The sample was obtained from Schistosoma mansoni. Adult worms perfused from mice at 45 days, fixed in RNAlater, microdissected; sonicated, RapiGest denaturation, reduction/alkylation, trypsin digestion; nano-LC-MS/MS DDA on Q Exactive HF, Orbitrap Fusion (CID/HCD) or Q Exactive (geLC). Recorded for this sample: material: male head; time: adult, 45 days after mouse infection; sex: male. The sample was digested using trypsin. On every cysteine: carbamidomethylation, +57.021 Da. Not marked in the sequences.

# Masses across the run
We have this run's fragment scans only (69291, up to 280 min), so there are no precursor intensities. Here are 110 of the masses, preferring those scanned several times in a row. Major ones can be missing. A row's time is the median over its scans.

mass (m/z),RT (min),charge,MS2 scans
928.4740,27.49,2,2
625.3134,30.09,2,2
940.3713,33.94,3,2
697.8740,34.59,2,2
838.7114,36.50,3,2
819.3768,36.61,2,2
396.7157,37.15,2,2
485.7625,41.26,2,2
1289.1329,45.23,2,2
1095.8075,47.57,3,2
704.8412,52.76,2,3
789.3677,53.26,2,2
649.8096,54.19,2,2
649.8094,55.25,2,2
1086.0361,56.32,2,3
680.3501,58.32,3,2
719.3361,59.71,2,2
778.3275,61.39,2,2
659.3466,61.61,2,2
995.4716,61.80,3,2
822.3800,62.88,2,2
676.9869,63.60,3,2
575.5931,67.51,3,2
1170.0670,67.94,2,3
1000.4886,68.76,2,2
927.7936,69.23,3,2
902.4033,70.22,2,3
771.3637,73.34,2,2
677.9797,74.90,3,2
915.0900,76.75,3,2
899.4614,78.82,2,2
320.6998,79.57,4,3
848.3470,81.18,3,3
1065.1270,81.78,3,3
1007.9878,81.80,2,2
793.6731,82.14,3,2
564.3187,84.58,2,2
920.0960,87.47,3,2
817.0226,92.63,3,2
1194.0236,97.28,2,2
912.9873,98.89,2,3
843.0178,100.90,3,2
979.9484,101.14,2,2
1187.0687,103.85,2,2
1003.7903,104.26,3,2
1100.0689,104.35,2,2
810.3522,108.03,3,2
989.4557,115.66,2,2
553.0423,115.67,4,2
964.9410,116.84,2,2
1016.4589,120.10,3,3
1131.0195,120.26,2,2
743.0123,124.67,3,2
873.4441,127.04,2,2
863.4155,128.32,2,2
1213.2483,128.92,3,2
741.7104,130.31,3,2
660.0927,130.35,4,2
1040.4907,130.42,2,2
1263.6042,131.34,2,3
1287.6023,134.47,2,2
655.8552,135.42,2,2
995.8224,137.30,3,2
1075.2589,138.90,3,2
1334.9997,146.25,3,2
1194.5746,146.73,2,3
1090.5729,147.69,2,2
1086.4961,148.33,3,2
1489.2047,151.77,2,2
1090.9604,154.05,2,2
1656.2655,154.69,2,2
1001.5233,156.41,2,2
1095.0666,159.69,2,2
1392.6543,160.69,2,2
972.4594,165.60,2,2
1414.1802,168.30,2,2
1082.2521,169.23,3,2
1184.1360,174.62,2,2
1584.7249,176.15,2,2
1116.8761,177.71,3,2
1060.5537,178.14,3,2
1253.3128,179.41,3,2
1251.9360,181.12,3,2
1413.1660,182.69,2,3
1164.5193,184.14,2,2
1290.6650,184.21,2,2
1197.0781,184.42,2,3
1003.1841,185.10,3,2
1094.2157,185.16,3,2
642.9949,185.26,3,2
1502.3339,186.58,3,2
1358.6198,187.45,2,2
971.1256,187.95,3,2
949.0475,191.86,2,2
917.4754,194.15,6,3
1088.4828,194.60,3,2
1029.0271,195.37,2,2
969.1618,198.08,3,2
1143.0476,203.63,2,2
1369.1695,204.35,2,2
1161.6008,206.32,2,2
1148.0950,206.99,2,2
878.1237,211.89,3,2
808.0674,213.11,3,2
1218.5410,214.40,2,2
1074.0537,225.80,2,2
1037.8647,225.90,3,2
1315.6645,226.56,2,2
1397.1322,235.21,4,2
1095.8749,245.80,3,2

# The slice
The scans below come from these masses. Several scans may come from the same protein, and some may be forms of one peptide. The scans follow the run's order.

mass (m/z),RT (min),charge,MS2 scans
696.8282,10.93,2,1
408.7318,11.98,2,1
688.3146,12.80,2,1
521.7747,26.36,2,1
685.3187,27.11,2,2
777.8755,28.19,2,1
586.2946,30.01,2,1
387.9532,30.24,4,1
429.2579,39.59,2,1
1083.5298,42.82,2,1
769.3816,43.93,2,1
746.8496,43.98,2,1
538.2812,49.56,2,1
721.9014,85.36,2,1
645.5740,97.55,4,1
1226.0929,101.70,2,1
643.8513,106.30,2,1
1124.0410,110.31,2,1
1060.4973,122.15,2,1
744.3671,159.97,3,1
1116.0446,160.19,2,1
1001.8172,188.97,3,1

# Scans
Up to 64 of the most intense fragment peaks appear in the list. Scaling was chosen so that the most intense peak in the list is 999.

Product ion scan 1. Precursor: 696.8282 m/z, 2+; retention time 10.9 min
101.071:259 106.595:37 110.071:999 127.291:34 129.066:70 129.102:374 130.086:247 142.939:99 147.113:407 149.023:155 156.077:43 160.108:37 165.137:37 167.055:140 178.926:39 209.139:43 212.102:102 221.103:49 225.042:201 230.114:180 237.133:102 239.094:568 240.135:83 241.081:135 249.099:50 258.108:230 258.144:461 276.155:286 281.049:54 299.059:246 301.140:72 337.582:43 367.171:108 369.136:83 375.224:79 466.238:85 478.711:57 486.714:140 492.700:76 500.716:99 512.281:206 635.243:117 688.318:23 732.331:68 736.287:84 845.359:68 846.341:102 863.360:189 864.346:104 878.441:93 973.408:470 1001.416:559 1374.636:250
Best match: QEQEHTQHVEK
Confidence in the match: almost certain
Close rivals: none
Source protein: Paramyosin (A0A3Q0KIL4)
Ions assigned: 147.113 is y1 | 276.155 is y2 | 375.224 is y3 | 512.281 is y4 | 878.441 is y7 | 258.108 is b2 | 129.102 is y1-H2O | 130.086 is y1-NH3 | 258.144 is y2-H2O | 241.081 is b2-NH3 | 369.136 is b3-NH3 | 635.243 is b5-NH3 | 736.287 is b6-NH3 | 863.360 is b7-H2O | 864.346 is b7-NH3 | 500.716 is b8-H2O 2+ | 101.071 is a1 | 230.114 is a2 | 688.318 is prec-NH3 2+ | 209.139 is int(HV-CO) | 237.133 is int(HV) | 367.171 is int(HTQ) | 466.238 is int(TQHV) | 110.071 is imm. H

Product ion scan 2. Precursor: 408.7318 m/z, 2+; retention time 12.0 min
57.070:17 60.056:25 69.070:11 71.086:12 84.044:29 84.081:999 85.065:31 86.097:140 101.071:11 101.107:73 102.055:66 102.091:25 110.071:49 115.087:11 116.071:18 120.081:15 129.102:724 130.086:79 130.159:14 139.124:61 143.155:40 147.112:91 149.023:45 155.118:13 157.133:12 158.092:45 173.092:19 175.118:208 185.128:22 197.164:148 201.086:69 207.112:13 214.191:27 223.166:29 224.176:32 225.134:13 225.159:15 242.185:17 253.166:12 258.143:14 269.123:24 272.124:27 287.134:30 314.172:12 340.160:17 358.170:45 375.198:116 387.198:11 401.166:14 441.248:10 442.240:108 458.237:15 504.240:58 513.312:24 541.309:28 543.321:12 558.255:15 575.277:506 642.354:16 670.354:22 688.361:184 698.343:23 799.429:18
Best match: KIAEAER
Confidence in the match: almost certain
Close rivals: none
Source protein: Paramyosin (A0A3Q0KIL4)
Ions assigned: 175.118 is y1 | 375.198 is y3 | 504.240 is y4 | 575.277 is y5 | 688.361 is y6 | 242.185 is b2 | 158.092 is y1-NH3 | 287.134 is y2-NH3 | 358.170 is y3-NH3 | 558.255 is y5-NH3 | 670.354 is y6-H2O | 224.176 is b2-H2O | 225.159 is b2-NH3 | 101.107 is a1 | 214.191 is a2 | 272.124 is int(AEA) | 314.172 is int(IAE) | 401.166 is int(AEAE) | 84.044 is imm. E-H2O | 84.081 is imm. K-NH3 | 86.097 is imm. L/I | 102.055 is imm. E

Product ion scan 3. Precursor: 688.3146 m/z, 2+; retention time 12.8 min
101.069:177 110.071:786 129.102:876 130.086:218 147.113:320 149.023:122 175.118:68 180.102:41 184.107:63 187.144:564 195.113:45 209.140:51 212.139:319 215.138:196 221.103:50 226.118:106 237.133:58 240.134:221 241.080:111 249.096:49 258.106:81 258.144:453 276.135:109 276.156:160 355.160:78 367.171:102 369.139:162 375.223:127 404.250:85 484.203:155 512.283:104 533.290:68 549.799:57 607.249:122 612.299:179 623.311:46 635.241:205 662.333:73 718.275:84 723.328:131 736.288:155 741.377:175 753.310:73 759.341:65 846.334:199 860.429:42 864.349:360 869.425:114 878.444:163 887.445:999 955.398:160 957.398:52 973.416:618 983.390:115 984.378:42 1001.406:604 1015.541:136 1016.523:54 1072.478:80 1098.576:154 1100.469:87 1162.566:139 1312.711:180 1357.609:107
Compared with scan 1, the neutral mass is about 17.03 Da lighter. Shared peaks include scan 1's y1, y2, y3, y4 and y7. Shifted by that mass: scan 1's b2 to 241.080.
Best match: [Gln->pyro-Glu]-QEQEHTQHVEK
Confidence in the match: almost certain
Close rivals: none
Source protein: Paramyosin (A0A3Q0KIL4)
Ions assigned: 147.113 is y1 | 276.156 is y2 | 375.223 is y3 | 512.283 is y4 | 741.377 is y6 | 878.444 is y7 | 241.080 is b2 | 369.139 is b3 | 635.241 is b5 | 736.288 is b6 | 864.349 is b7 | 1001.406 is b8 | 1100.469 is b9 | 129.102 is y1-H2O | 130.086 is y1-NH3 | 258.144 is y2-H2O | 623.311 is y5-NH3 | 860.429 is y7-H2O | 718.275 is b6-H2O | 846.334 is b7-H2O | 983.390 is b8-H2O | 984.378 is b8-NH3 | 607.249 is a5 | 973.416 is a8 | 1072.478 is a9 | 367.171 is int(HTQ) | 110.071 is imm. H
Apparently also in the isolation window: TLM[Oxidation]KPQEEKEK (2+, m/z 688.86): 215.138 is b2 | 404.250 is y3 | 533.290 is y4 | 662.333 is y5 | 887.445 is y7 | 1015.541 is y8

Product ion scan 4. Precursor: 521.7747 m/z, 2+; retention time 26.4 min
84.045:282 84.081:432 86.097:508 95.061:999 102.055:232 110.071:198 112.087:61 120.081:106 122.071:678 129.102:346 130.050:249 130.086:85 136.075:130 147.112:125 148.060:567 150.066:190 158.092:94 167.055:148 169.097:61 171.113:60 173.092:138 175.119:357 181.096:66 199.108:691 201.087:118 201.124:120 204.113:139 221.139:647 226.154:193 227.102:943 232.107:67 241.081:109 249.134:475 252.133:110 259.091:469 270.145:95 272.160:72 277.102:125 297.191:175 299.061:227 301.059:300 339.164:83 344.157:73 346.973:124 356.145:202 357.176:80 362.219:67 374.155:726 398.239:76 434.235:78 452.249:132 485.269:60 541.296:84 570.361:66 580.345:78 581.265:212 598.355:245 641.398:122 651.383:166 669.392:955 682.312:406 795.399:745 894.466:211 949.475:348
Best match: KPTASLAPEE
Confidence in the match: almost certain
Close rivals: none
Source protein: Paramyosin (A0A3Q0KIL4)
Ions assigned: 148.060 is y1 | 277.102 is y2 | 374.155 is y3 | 226.154 is b2 | 398.239 is b4 | 485.269 is b5 | 598.355 is b6 | 669.392 is b7 | 130.050 is y1-H2O | 259.091 is y2-H2O | 356.145 is y3-H2O | 580.345 is b6-H2O | 651.383 is b7-H2O | 570.361 is a6 | 641.398 is a7 | 252.133 is int(PTA-H2O) | 270.145 is int(PTA) | 272.160 is int(ASL) | 357.176 is int(PTAS) | 541.296 is int(PTASLA) | 84.045 is imm. E-H2O | 84.081 is imm. K-NH3 | 86.097 is imm. L/I | 102.055 is imm. E

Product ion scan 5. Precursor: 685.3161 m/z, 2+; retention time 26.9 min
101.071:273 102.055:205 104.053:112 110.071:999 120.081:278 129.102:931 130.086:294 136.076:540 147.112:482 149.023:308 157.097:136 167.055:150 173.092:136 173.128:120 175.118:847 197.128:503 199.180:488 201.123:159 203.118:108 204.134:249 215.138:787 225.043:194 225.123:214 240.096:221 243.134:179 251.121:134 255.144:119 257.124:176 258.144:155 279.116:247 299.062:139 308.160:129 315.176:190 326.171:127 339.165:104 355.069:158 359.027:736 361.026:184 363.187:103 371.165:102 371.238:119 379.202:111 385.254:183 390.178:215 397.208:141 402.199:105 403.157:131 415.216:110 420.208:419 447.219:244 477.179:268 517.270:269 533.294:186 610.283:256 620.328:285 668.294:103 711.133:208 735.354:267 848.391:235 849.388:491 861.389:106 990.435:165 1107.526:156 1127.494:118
Best match: IQ[Deamidated]HEIEDAEER
Confidence in the match: less likely
Close rivals: IQHEIEDAEER selected as M+1 (less likely)
The extra dalton could be deamidation or an isotope peak.
Source protein: Paramyosin (A0A3Q0KIL4), if the peptide is right
Ions assigned, taking the likeliest candidate: 175.118 is y1 | 861.389 is y7 | 990.435 is y8 | 1127.494 is y9 | 243.134 is b2 | 225.123 is b2-H2O | 215.138 is a2 | 102.055 is imm. E | 110.071 is imm. H

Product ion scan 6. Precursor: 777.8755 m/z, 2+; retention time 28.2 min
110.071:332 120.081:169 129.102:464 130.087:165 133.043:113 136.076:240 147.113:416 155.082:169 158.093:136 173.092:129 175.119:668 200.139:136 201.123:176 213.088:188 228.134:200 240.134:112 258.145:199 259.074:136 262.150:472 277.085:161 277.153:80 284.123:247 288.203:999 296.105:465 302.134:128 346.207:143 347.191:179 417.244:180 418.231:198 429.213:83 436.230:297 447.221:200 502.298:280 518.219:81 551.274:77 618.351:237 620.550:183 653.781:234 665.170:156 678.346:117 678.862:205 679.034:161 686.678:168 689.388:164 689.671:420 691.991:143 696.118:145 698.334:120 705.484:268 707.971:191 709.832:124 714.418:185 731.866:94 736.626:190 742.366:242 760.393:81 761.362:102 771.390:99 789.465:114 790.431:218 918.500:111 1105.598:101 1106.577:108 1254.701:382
Best match: ATEM[Oxidation]STQTASLAAQ[Deamidated]K
Confidence in the match: highly likely
Close rivals: none
Source protein: Paramyosin (A0A3Q0KIL4)
Ions assigned: 147.113 is y1 | 347.191 is y3 | 418.231 is y4 | 618.351 is y6 | 689.388 is y7 | 790.431 is y8 | 918.500 is y9 | 1106.577 is y11 | 173.092 is b2 | 302.134 is b3 | 129.102 is y1-H2O | 130.087 is y1-NH3 | 258.145 is y2-H2O | 155.082 is b2-H2O | 284.123 is b3-H2O

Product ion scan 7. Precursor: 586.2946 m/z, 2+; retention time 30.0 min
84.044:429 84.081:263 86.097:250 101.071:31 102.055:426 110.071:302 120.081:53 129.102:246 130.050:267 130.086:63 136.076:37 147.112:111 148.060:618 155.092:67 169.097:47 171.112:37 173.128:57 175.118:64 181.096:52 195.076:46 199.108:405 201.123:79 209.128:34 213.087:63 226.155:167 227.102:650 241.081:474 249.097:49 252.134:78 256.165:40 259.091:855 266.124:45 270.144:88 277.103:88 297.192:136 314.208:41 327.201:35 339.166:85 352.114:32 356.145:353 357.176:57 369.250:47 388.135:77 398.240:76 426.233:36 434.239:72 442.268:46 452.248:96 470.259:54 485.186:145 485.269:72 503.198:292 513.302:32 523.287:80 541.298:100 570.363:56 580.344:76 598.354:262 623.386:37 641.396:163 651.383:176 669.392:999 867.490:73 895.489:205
Relative to scan 4, this peptide measures about 129.04 Da heavier. The peaks in common include that scan's b2, b4, b5, b6, b7, y1 and y2. Shifted by that mass: scan 4's y3 to 503.198 (y4 here).
Best match: KPTASLAPEEE
Confidence in the match: almost certain
Close rivals: none
Source protein: Paramyosin (A0A3Q0KIL4)
Ions assigned: 148.060 is y1 | 277.103 is y2 | 503.198 is y4 | 226.155 is b2 | 327.201 is b3 | 398.240 is b4 | 485.269 is b5 | 598.354 is b6 | 669.392 is b7 | 895.489 is b9 | 130.050 is y1-H2O | 259.091 is y2-H2O | 388.135 is y3-H2O | 485.186 is y4-H2O | 209.128 is b2-NH3 | 580.344 is b6-H2O | 651.383 is b7-H2O | 570.363 is a6 | 641.396 is a7 | 867.490 is a9 | 169.097 is int(AP) | 171.112 is int(PT-CO) | 173.128 is int(SL-CO) | 181.096 is int(PT-H2O) | 199.108 is int(PT) | 201.123 is int(SL) | 227.102 is int(PE) | 252.134 is int(PTA-H2O) | 270.144 is int(PTA) | 356.145 is int(PEE) | 357.176 is int(PTAS) | 470.259 is int(PTASL) | 541.298 is int(PTASLA) | 84.044 is imm. E-H2O | 84.081 is imm. K-NH3 | 86.097 is imm. L/I | 102.055 is imm. E

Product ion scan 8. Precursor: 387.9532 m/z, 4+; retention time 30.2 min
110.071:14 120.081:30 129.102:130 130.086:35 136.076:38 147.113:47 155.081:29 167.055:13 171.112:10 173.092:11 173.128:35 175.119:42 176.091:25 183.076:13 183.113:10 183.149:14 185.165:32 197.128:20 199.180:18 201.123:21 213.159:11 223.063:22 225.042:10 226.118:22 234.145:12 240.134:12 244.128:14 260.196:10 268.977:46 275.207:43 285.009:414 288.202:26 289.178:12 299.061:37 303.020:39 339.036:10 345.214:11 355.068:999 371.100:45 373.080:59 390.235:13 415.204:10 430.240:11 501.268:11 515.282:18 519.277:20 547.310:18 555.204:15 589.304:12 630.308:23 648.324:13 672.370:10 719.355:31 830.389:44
Best match: MKEISLQAEEDKK
Confidence in the match: highly likely
Close rivals: none
Source protein: Paramyosin (A0A3Q0KIL4)
Ions assigned: 147.113 is y1 | 275.207 is y2 | 390.235 is y3 | 519.277 is y4 | 648.324 is y5 | 719.355 is y6 | 589.304 is b5 | 129.102 is y1-H2O | 130.086 is y1-NH3 | 501.268 is y4-H2O | 630.308 is y5-H2O | 830.389 is y7-NH3 | 415.204 is y7-H2O 2+

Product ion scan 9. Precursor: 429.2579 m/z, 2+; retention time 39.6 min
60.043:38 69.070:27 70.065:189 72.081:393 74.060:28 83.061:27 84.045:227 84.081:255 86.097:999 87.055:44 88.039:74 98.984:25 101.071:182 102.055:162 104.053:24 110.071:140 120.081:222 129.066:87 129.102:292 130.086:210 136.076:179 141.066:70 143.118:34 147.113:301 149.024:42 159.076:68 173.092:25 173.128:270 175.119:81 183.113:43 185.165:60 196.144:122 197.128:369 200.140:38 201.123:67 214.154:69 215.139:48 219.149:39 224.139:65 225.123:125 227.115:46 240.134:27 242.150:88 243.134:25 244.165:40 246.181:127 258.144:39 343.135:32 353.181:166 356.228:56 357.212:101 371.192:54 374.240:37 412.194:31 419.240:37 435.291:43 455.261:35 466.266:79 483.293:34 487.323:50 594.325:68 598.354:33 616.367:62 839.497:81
Best match: QLEIQVK
Confidence in the match: almost certain
Close rivals: none
Source protein: Paramyosin (A0A3Q0KIL4)
Ions assigned: 147.113 is y1 | 246.181 is y2 | 374.240 is y3 | 487.323 is y4 | 244.165 is y4 2+ | 616.367 is y5 | 242.150 is b2 | 371.192 is b3 | 129.102 is y1-H2O | 130.086 is y1-NH3 | 356.228 is y3-H2O | 357.212 is y3-NH3 | 598.354 is y5-H2O | 224.139 is b2-H2O | 225.123 is b2-NH3 | 353.181 is b3-H2O | 466.266 is b4-H2O | 594.325 is b5-H2O | 101.071 is a1 | 214.154 is a2 | 215.139 is int(LE-CO) | 243.134 is int(LE) | 72.081 is imm. V | 84.045 is imm. E-H2O | 84.081 is imm. K-NH3 | 86.097 is imm. L/I | 102.055 is imm. E

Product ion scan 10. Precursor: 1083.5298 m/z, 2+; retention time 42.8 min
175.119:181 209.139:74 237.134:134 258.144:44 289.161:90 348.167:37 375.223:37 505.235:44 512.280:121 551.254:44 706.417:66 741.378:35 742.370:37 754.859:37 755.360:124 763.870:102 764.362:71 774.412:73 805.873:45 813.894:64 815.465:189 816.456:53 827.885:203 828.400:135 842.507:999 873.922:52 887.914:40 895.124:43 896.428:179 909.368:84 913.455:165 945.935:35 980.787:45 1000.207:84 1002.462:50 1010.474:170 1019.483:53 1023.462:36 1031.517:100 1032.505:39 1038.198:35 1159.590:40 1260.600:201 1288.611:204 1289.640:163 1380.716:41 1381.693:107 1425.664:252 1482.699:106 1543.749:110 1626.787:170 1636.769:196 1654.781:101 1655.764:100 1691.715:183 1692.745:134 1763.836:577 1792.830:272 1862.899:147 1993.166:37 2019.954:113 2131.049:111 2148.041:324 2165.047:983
Compared with scan 1, the neutral mass is about 773.40 Da heavier. Shared peaks include that scan's y3 and y4. Shifted by that mass: scan 1's b2 to 1031.517 (b8 here).
Best match: VFEEIRQEQEHTQHVEK
Confidence in the match: almost certain
Close rivals: none
Source protein: Paramyosin (A0A3Q0KIL4)
Ions assigned: 375.223 is y3 | 512.280 is y4 | 741.378 is y6 | 505.235 is b4 | 774.412 is b6 | 1031.517 is b8 | 1159.590 is b9 | 1288.611 is b10 | 1425.664 is b11 | 763.870 is b12 2+ | 1654.781 is b13 | 827.885 is b13 2+ | 896.428 is b14 2+ | 2019.954 is b16 | 1010.474 is b16 2+ | 258.144 is y2-H2O | 754.859 is b12-H2O 2+ | 755.360 is b12-NH3 2+ | 1636.769 is b13-H2O | 887.914 is b14-NH3 2+ | 1626.787 is a13

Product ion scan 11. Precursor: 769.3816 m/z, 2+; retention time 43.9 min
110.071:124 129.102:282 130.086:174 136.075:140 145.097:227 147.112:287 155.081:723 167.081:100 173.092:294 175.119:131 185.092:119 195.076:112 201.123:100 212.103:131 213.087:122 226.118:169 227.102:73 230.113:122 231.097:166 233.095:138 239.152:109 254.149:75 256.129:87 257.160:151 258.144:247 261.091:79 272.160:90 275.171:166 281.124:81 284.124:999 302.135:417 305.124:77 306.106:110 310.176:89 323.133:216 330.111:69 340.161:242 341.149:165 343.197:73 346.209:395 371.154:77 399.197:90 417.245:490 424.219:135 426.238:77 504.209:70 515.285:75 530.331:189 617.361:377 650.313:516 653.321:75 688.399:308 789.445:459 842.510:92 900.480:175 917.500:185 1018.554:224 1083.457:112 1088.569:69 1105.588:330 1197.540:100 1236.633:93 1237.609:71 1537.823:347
Against scan 6, this peptide measures about 16.99 Da lighter. The peaks in common include scan 6's b2, b3 and y1.
Best match: ATEMSTQTASLAAQK
Confidence in the match: almost certain
Close rivals: none
Source protein: Paramyosin (A0A3Q0KIL4)
Ions assigned: 147.112 is y1 | 275.171 is y2 | 346.209 is y3 | 417.245 is y4 | 530.331 is y5 | 617.361 is y6 | 688.399 is y7 | 789.445 is y8 | 917.500 is y9 | 1018.554 is y10 | 1105.588 is y11 | 1236.633 is y12 | 173.092 is b2 | 302.135 is b3 | 129.102 is y1-H2O | 130.086 is y1-NH3 | 257.160 is y2-H2O | 258.144 is y2-NH3 | 900.480 is y9-NH3 | 1088.569 is y11-NH3 | 155.081 is b2-H2O | 284.124 is b3-H2O | 145.097 is a2 | 201.123 is int(SL) | 212.103 is int(TQ-H2O) | 213.087 is int(TE-H2O) | 230.113 is int(TQ) | 231.097 is int(TE) | 233.095 is int(EM-CO) | 254.149 is int(ASL-H2O) | 261.091 is int(EM) | 272.160 is int(ASL) | 343.197 is int(ASLA)

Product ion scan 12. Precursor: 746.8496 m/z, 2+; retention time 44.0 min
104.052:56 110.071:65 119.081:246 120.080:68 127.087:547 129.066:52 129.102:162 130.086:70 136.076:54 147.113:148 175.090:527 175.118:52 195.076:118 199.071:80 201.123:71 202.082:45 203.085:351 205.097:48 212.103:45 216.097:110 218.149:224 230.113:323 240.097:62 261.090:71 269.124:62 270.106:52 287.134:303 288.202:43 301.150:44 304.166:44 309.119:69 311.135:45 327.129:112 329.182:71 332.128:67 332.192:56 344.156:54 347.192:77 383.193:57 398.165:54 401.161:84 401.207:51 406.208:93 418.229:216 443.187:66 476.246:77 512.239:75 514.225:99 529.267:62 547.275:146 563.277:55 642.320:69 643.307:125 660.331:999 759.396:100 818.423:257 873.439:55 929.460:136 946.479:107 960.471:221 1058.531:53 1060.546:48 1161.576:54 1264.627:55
Best match: AMESQQASLEAEAK
Confidence in the match: almost certain
Close rivals: none
Source protein: Paramyosin (A0A3Q0KIL4)
Ions assigned: 147.113 is y1 | 218.149 is y2 | 347.192 is y3 | 418.229 is y4 | 547.275 is y5 | 818.423 is y8 | 946.479 is y9 | 1161.576 is y11 | 203.085 is b2 | 332.128 is b3 | 129.102 is y1-H2O | 130.086 is y1-NH3 | 201.123 is y2-NH3 | 329.182 is y3-H2O | 401.207 is y4-NH3 | 529.267 is y5-H2O | 929.460 is y9-NH3 | 175.090 is a2 | 344.156 is int(SQQ) | 104.052 is imm. M
Apparently also in the isolation window: TQGFVSNVPSGSNAK (2+, m/z 746.87): 230.113 is b2 | 287.134 is b3 | 332.192 is y3 | 476.246 is y5 | 563.277 is y6 | 660.331 is y7 | 759.396 is y8 | 873.439 is y9 | 960.471 is y10

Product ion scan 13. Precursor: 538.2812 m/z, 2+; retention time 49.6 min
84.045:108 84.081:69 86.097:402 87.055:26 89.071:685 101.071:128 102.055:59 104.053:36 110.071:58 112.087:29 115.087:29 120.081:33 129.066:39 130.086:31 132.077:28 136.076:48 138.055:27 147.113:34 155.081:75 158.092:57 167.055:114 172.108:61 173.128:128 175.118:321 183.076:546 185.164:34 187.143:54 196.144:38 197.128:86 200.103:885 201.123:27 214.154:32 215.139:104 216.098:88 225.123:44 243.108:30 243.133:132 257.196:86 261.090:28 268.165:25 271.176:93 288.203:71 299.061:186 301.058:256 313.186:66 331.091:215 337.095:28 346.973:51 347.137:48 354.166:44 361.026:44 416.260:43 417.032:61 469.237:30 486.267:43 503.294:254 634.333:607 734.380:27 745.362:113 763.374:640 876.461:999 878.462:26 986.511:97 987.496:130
Best match: AQLEMSQIR
Confidence in the match: almost certain
Close rivals: none
Source protein: Paramyosin (A0A3Q0KIL4)
Ions assigned: 175.118 is y1 | 288.203 is y2 | 416.260 is y3 | 503.294 is y4 | 634.333 is y5 | 763.374 is y6 | 876.461 is y7 | 200.103 is b2 | 313.186 is b3 | 158.092 is y1-NH3 | 271.176 is y2-NH3 | 486.267 is y4-NH3 | 745.362 is y6-H2O | 986.511 is y8-H2O | 987.496 is y8-NH3 | 183.076 is b2-NH3 | 172.108 is a2 | 215.139 is int(LE-CO) | 216.098 is int(SQ) | 225.123 is int(LE-H2O) | 243.133 is int(LE) | 261.090 is int(EM) | 347.137 is int(MSQ) | 84.045 is imm. E-H2O | 86.097 is imm. L/I | 101.071 is imm. Q | 102.055 is imm. E | 104.053 is imm. M | 112.087 is imm. R-NH3

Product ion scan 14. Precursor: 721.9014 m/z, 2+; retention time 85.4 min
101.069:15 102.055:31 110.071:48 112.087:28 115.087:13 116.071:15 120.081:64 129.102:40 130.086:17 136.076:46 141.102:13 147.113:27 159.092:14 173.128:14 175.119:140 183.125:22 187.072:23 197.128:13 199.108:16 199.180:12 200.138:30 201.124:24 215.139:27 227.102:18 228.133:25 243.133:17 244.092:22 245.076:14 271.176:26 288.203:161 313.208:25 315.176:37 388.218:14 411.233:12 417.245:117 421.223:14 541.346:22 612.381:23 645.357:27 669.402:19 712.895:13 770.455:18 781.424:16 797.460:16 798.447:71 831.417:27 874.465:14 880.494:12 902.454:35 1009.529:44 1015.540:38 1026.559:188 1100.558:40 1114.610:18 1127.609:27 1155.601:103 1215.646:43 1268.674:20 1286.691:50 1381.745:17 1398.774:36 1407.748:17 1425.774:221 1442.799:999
Best match: RATVLAGELDELR
Confidence in the match: almost certain
Close rivals: none
Source protein: Paramyosin (A0A3Q0KIL4)
Ions assigned: 175.119 is y1 | 288.203 is y2 | 417.245 is y3 | 645.357 is y5 | 831.417 is y7 | 902.454 is y8 | 1015.540 is y9 | 1114.610 is y10 | 1215.646 is y11 | 1286.691 is y12 | 541.346 is b5 | 612.381 is b6 | 669.402 is b7 | 798.447 is b8 | 1026.559 is b10 | 1155.601 is b11 | 1268.674 is b12 | 271.176 is y2-NH3 | 411.233 is b4-NH3 | 781.424 is b8-NH3 | 1009.529 is b10-NH3 | 770.455 is a8 | 1127.609 is a11 | 712.895 is prec-H2O 2+ | 1442.799 is prec | 102.055 is imm. E | 112.087 is imm. R-NH3

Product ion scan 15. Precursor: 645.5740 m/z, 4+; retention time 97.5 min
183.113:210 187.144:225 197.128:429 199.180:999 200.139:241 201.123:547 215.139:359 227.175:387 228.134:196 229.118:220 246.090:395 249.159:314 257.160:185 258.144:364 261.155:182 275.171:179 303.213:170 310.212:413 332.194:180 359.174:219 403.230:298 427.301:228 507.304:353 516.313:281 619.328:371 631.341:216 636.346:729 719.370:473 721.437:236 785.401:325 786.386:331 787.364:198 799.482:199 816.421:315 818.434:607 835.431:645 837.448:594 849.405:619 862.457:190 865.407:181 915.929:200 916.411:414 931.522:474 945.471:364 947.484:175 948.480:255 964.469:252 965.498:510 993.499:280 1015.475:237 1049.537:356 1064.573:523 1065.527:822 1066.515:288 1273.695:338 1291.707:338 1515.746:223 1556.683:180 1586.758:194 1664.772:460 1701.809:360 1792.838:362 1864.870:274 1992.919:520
Best match: KIQHEIEDAEERADQAEQALQK
Confidence in the match: highly likely
Close rivals: none
Source protein: Paramyosin (A0A3Q0KIL4)
Ions assigned: 275.171 is y2 | 1515.746 is y13 | 1586.758 is y14 | 1701.809 is y15 | 915.929 is y16 2+ | 507.304 is b4 | 636.346 is b5 | 993.499 is b8 | 1664.772 is b14 | 1792.838 is b15 | 1992.919 is b17 | 257.160 is y2-H2O | 258.144 is y2-NH3 | 619.328 is b5-NH3 | 965.498 is a8

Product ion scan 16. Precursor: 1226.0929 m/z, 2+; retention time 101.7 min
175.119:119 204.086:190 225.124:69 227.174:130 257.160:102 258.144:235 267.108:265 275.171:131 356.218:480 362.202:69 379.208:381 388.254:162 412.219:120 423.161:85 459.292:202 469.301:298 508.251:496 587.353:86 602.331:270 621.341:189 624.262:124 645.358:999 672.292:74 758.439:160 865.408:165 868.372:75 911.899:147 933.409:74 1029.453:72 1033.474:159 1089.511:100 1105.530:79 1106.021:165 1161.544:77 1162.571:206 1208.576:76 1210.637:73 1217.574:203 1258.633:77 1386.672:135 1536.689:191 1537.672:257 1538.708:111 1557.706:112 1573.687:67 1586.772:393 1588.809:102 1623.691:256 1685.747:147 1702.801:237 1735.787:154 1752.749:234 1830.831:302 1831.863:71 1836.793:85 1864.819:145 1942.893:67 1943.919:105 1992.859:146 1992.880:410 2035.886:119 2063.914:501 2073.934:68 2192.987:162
Relative to scan 15, the neutral mass is about 128.10 Da lighter. Shared peaks include that scan's y2 and y14. Shifted by that mass: that scan's b4 to 379.208 (b3 here), b5 to 508.251 (b4 here), b8 to 865.408 (b7 here), b14 to 1536.689 (b13 here), b17 to 1864.819 (b16 here).
Best match: IQHEIEDAEERADQAEQALQK
Confidence in the match: almost certain
Close rivals: none
Source protein: Paramyosin (A0A3Q0KIL4)
Ions assigned: 275.171 is y2 | 388.254 is y3 | 459.292 is y4 | 587.353 is y5 | 1386.672 is y12 | 1586.772 is y14 | 1830.831 is y16 | 1943.919 is y17 | 1105.530 is y19 2+ | 379.208 is b3 | 508.251 is b4 | 621.341 is b5 | 865.408 is b7 | 1536.689 is b13 | 1735.787 is b15 | 1864.819 is b16 | 1992.880 is b17 | 2063.914 is b18 | 257.160 is y2-H2O | 258.144 is y2-NH3 | 2192.987 is y19-NH3 | 225.124 is b2-NH3 | 1217.574 is prec-NH3 2+ | 267.108 is int(HE)

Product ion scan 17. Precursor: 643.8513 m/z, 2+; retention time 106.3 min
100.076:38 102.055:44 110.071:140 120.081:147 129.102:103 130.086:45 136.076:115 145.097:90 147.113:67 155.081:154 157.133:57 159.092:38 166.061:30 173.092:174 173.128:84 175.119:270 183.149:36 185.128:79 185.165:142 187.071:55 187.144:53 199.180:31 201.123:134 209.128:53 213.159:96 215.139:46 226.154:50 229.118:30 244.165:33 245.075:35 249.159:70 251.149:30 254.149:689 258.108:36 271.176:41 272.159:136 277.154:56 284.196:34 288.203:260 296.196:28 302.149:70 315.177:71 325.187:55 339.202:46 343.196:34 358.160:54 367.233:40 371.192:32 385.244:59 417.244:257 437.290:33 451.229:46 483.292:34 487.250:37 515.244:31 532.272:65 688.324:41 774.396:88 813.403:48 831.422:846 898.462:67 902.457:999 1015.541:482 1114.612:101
Against scan 14, the neutral mass is about 156.10 Da lighter. The peaks in common include that scan's y1, y2, y3, y7, y8, y9 and y10. Shifted by that mass: scan 14's b5 to 385.244 (b4 here).
Best match: ATVLAGELDELR
Confidence in the match: almost certain
Close rivals: none
Source protein: Paramyosin (A0A3Q0KIL4)
Ions assigned: 175.119 is y1 | 288.203 is y2 | 417.244 is y3 | 532.272 is y4 | 774.396 is y6 | 831.422 is y7 | 902.457 is y8 | 1015.541 is y9 | 1114.612 is y10 | 173.092 is b2 | 272.159 is b3 | 385.244 is b4 | 271.176 is y2-NH3 | 515.244 is y4-NH3 | 813.403 is y7-H2O | 155.081 is b2-H2O | 254.149 is b3-H2O | 367.233 is b4-H2O | 145.097 is a2 | 244.165 is a3 | 157.133 is int(LA-CO) | 173.128 is int(TV-CO) | 185.128 is int(LA) | 185.165 is int(VL-CO) | 187.071 is int(GE) | 201.123 is int(TV) | 213.159 is int(VL) | 229.118 is int(LD) | 245.075 is int(DE) | 258.108 is int(AGE) | 284.196 is int(VLA) | 358.160 is int(ELD) | 371.192 is int(LAGE) | 102.055 is imm. E

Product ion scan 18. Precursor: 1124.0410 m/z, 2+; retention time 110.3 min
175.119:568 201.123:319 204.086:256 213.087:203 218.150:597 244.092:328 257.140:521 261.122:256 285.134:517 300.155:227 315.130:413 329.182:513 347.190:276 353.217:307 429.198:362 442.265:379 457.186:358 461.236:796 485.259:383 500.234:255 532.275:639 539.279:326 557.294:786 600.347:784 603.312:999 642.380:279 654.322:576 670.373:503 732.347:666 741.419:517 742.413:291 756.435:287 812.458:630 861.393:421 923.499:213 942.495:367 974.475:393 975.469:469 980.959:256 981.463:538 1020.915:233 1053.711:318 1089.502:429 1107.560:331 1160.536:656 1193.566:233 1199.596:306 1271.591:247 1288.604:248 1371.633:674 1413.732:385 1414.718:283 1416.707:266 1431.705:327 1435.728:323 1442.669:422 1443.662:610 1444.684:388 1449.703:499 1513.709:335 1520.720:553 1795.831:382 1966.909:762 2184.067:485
Best match: KLEADLAAM[Oxidation]QADLEEAANEAK
Confidence in the match: almost certain
Close rivals: none
Source protein: Paramyosin (A0A3Q0KIL4)
Ions assigned: 218.150 is y2 | 347.190 is y3 | 461.236 is y4 | 532.275 is y5 | 603.312 is y6 | 732.347 is y7 | 861.393 is y8 | 974.475 is y9 | 1089.502 is y10 | 1160.536 is y11 | 1288.604 is y12 | 442.265 is b4 | 557.294 is b5 | 670.373 is b6 | 741.419 is b7 | 812.458 is b8 | 201.123 is y2-NH3 | 329.182 is y3-H2O | 1271.591 is y12-NH3 | 1371.633 is y13-CH4SO | 1442.669 is y14-CH4SO | 1513.709 is y15-CH4SO | 353.217 is b3-H2O | 539.279 is b5-H2O | 642.380 is a6 | 300.155 is int(ADL) | 315.130 is int(QAD) | 429.198 is int(LEAD) | 1443.662 is y14-CH4SO 13C

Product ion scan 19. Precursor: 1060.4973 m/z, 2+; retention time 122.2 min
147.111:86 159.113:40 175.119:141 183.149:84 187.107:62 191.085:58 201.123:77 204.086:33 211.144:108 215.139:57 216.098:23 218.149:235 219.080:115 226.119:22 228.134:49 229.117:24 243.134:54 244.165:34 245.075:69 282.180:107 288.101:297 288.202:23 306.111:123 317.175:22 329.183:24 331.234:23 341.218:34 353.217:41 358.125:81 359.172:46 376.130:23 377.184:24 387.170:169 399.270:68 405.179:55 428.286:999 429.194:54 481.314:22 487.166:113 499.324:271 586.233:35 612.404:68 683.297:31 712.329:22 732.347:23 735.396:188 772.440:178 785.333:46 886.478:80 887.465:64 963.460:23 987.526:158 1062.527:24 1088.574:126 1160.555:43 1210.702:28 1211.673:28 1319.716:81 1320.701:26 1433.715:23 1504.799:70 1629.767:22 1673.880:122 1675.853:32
Best match: LEADLAAM[Oxidation]QADLEEAANEAK selected as M+1
Confidence in the match: more likely than not
Close rivals: none
Source protein: Paramyosin (A0A3Q0KIL4), if the peptide is right
Ions assigned: 147.111 is y1 | 218.149 is y2 | 732.347 is y7 | 1160.555 is y11 | 243.134 is b2 | 429.194 is b4 | 201.123 is y2-NH3 | 329.183 is y3-H2O | 215.139 is a2

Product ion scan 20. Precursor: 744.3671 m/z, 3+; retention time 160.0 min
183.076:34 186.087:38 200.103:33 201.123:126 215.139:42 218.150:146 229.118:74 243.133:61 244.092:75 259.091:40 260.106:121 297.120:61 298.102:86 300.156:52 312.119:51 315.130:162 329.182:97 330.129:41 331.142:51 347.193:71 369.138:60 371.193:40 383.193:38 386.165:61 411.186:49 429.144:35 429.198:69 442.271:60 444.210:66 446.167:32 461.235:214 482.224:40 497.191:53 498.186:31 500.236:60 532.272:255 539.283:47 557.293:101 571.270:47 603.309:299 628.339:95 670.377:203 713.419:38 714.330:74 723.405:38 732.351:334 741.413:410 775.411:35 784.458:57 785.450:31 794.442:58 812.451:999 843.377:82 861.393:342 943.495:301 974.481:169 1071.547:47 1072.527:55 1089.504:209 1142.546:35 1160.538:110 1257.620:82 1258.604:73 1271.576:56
Against scan 18, the neutral mass is about 15.99 Da lighter. Recurring here: scan 18's y4, y5, y6, y7, y8, y9, y10 and y11.
Best match: KLEADLAAMQADLEEAANEAK
Confidence in the match: almost certain
Close rivals: none
Source protein: Paramyosin (A0A3Q0KIL4)
Ions assigned: 218.150 is y2 | 347.193 is y3 | 461.235 is y4 | 532.272 is y5 | 603.309 is y6 | 732.351 is y7 | 861.393 is y8 | 974.481 is y9 | 1089.504 is y10 | 1160.538 is y11 | 557.293 is b5 | 670.377 is b6 | 741.413 is b7 | 812.451 is b8 | 943.495 is b9 | 1071.547 is b10 | 1257.620 is b12 | 201.123 is y2-NH3 | 329.182 is y3-H2O | 444.210 is y4-NH3 | 843.377 is y8-H2O | 1271.576 is y12-NH3 | 539.283 is b5-H2O | 723.405 is b7-H2O | 794.442 is b8-H2O | 713.419 is a7 | 784.458 is a8 | 186.087 is int(AN) | 200.103 is int(QA) | 215.139 is int(LE-CO) | 229.118 is int(DL) | 243.133 is int(LE) | 244.092 is int(NE) | 259.091 is int(EE) | 260.106 is int(MQ) | 300.156 is int(ADL) | 312.119 is int(EEA-H2O) | 315.130 is int(QAD) | 330.129 is int(EEA) | 331.142 is int(AMQ) | 371.193 is int(ADLA) | 386.165 is int(EAAN) | 429.198 is int(LEAD) | 446.167 is int(MQAD)

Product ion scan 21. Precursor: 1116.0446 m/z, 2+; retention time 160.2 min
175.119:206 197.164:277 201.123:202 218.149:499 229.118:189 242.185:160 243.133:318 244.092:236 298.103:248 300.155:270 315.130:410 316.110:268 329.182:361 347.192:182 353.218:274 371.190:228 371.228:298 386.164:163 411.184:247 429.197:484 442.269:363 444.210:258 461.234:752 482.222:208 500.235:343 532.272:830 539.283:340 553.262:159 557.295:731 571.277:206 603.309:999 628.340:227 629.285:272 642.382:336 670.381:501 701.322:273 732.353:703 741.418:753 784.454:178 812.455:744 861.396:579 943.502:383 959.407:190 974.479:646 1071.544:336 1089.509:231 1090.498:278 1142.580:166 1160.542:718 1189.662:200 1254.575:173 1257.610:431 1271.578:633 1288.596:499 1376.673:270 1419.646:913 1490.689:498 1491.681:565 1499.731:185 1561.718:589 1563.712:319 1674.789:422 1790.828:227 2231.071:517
Same neutral mass as scan 20, in a different charge state and at about the same time. Shared peaks include that scan's y4, y5, y6, y7, y8, y9, y10 and y11.
Best match: KLEADLAAMQADLEEAANEAK
Confidence in the match: almost certain
Close rivals: none
Source protein: Paramyosin (A0A3Q0KIL4)
Ions assigned: 218.149 is y2 | 347.192 is y3 | 461.234 is y4 | 532.272 is y5 | 603.309 is y6 | 732.353 is y7 | 861.396 is y8 | 974.479 is y9 | 1089.509 is y10 | 1160.542 is y11 | 1288.596 is y12 | 1419.646 is y13 | 1490.689 is y14 | 1561.718 is y15 | 1674.789 is y16 | 242.185 is b2 | 371.228 is b3 | 442.269 is b4 | 557.295 is b5 | 670.381 is b6 | 741.418 is b7 | 812.455 is b8 | 943.502 is b9 | 1071.544 is b10 | 1142.580 is b11 | 1257.610 is b12 | 1499.731 is b14 | 201.123 is y2-NH3 | 329.182 is y3-H2O | 444.210 is y4-NH3 | 1271.578 is y12-NH3 | 701.322 is y13-H2O 2+ | 353.218 is b3-H2O | 539.283 is b5-H2O | 642.382 is a6 | 784.454 is a8 | 229.118 is int(DL) | 243.133 is int(LE) | 244.092 is int(NE) | 300.155 is int(ADL) | 315.130 is int(QAD) | 371.190 is int(ADLA) | 386.164 is int(EAAN) | 429.197 is int(LEAD) | 1491.681 is y14 13C

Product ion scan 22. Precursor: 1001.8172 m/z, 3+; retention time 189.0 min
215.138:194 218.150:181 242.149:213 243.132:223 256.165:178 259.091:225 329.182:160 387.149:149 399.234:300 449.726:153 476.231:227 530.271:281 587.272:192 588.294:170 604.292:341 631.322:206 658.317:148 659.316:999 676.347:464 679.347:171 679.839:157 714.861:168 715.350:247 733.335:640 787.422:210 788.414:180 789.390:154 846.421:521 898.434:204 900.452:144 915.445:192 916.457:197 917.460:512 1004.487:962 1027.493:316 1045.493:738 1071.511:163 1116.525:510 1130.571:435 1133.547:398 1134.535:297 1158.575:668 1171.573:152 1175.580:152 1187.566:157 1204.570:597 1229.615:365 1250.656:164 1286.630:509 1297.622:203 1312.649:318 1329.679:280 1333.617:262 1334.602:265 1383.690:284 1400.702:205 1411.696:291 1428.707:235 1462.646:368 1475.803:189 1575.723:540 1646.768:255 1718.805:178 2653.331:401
Best match: RLEMEKEELQAALEEAESALEQEEAK
Confidence in the match: almost certain
Close rivals: none
Source protein: Paramyosin (A0A3Q0KIL4)
Ions assigned: 218.150 is y2 | 476.231 is y4 | 604.292 is y5 | 733.335 is y6 | 846.421 is y7 | 917.460 is y8 | 1004.487 is y9 | 1133.547 is y10 | 1204.570 is y11 | 1333.617 is y12 | 1462.646 is y13 | 1575.723 is y14 | 1646.768 is y15 | 399.234 is b3 | 530.271 is b4 | 659.316 is b5 | 787.422 is b6 | 916.457 is b7 | 1045.493 is b8 | 1158.575 is b9 | 1286.630 is b10 | 679.347 is b11 2+ | 1428.707 is b12 | 714.861 is b12 2+ | 900.452 is b15 2+ | 329.182 is y3-H2O | 587.272 is y5-NH3 | 1116.525 is y10-NH3 | 1187.566 is y11-NH3 | 658.317 is y12-H2O 2+ | 898.434 is b7-H2O | 449.726 is b7-H2O 2+ | 1027.493 is b8-H2O | 1411.696 is b12-NH3 | 631.322 is a5 | 215.138 is int(LE-CO) | 242.149 is int(LQ) | 243.132 is int(LE) | 256.165 is int(AAL) | 259.091 is int(EE) | 387.149 is int(EQE)

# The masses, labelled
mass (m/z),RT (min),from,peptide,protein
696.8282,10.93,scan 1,QEQEHTQHVEK,Paramyosin (A0A3Q0KIL4)
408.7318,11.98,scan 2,KIAEAER,Paramyosin (A0A3Q0KIL4)
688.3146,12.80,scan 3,[Gln->pyro-Glu]-QEQEHTQHVEK,Paramyosin (A0A3Q0KIL4)
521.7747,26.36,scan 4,KPTASLAPEE,Paramyosin (A0A3Q0KIL4)
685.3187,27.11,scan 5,IQ[Deamidated]HEIEDAEER (only a guess),"Paramyosin (A0A3Q0KIL4), if the peptide is right"
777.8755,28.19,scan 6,ATEM[Oxidation]STQTASLAAQ[Deamidated]K,Paramyosin (A0A3Q0KIL4)
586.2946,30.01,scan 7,KPTASLAPEEE,Paramyosin (A0A3Q0KIL4)
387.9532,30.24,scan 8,MKEISLQAEEDKK,Paramyosin (A0A3Q0KIL4)
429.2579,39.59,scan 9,QLEIQVK,Paramyosin (A0A3Q0KIL4)
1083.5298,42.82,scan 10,VFEEIRQEQEHTQHVEK,Paramyosin (A0A3Q0KIL4)
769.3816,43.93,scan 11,ATEMSTQTASLAAQK,Paramyosin (A0A3Q0KIL4)
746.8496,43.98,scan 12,AMESQQASLEAEAK,Paramyosin (A0A3Q0KIL4)
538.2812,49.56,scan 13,AQLEMSQIR,Paramyosin (A0A3Q0KIL4)
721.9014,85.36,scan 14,RATVLAGELDELR,Paramyosin (A0A3Q0KIL4)
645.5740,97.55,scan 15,KIQHEIEDAEERADQAEQALQK,Paramyosin (A0A3Q0KIL4)
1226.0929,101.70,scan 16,IQHEIEDAEERADQAEQALQK,Paramyosin (A0A3Q0KIL4)
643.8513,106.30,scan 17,ATVLAGELDELR,Paramyosin (A0A3Q0KIL4)
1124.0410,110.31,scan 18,KLEADLAAM[Oxidation]QADLEEAANEAK,Paramyosin (A0A3Q0KIL4)
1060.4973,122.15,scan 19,LEADLAAM[Oxidation]QADLEEAANEAK selected as M+1 (uncertain),"Paramyosin (A0A3Q0KIL4), if the peptide is right"
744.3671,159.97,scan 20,KLEADLAAMQADLEEAANEAK,Paramyosin (A0A3Q0KIL4)
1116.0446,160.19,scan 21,KLEADLAAMQADLEEAANEAK,Paramyosin (A0A3Q0KIL4)
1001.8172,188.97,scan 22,RLEMEKEELQAALEEAESALEQEEAK,Paramyosin (A0A3Q0KIL4)

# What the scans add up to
- Scans 1, 2, 3, 4, 6, 7, 8, 9, 10, 11, 12, 13, 14, 15, 16, 17, 18, 20, 21 and 22: 16 peptides of Paramyosin (A0A3Q0KIL4). These scans cover residues 1518-1543, 1547-1555, 1579-1592, 1663-1675, 1686-1692, 1699-1713, 1715-1735, 1751-1767, 1771-1777, 1833-1845, 1884-1905 and 1936-1946 of its 1946 residues. Scans 5 and 19 may belong here too.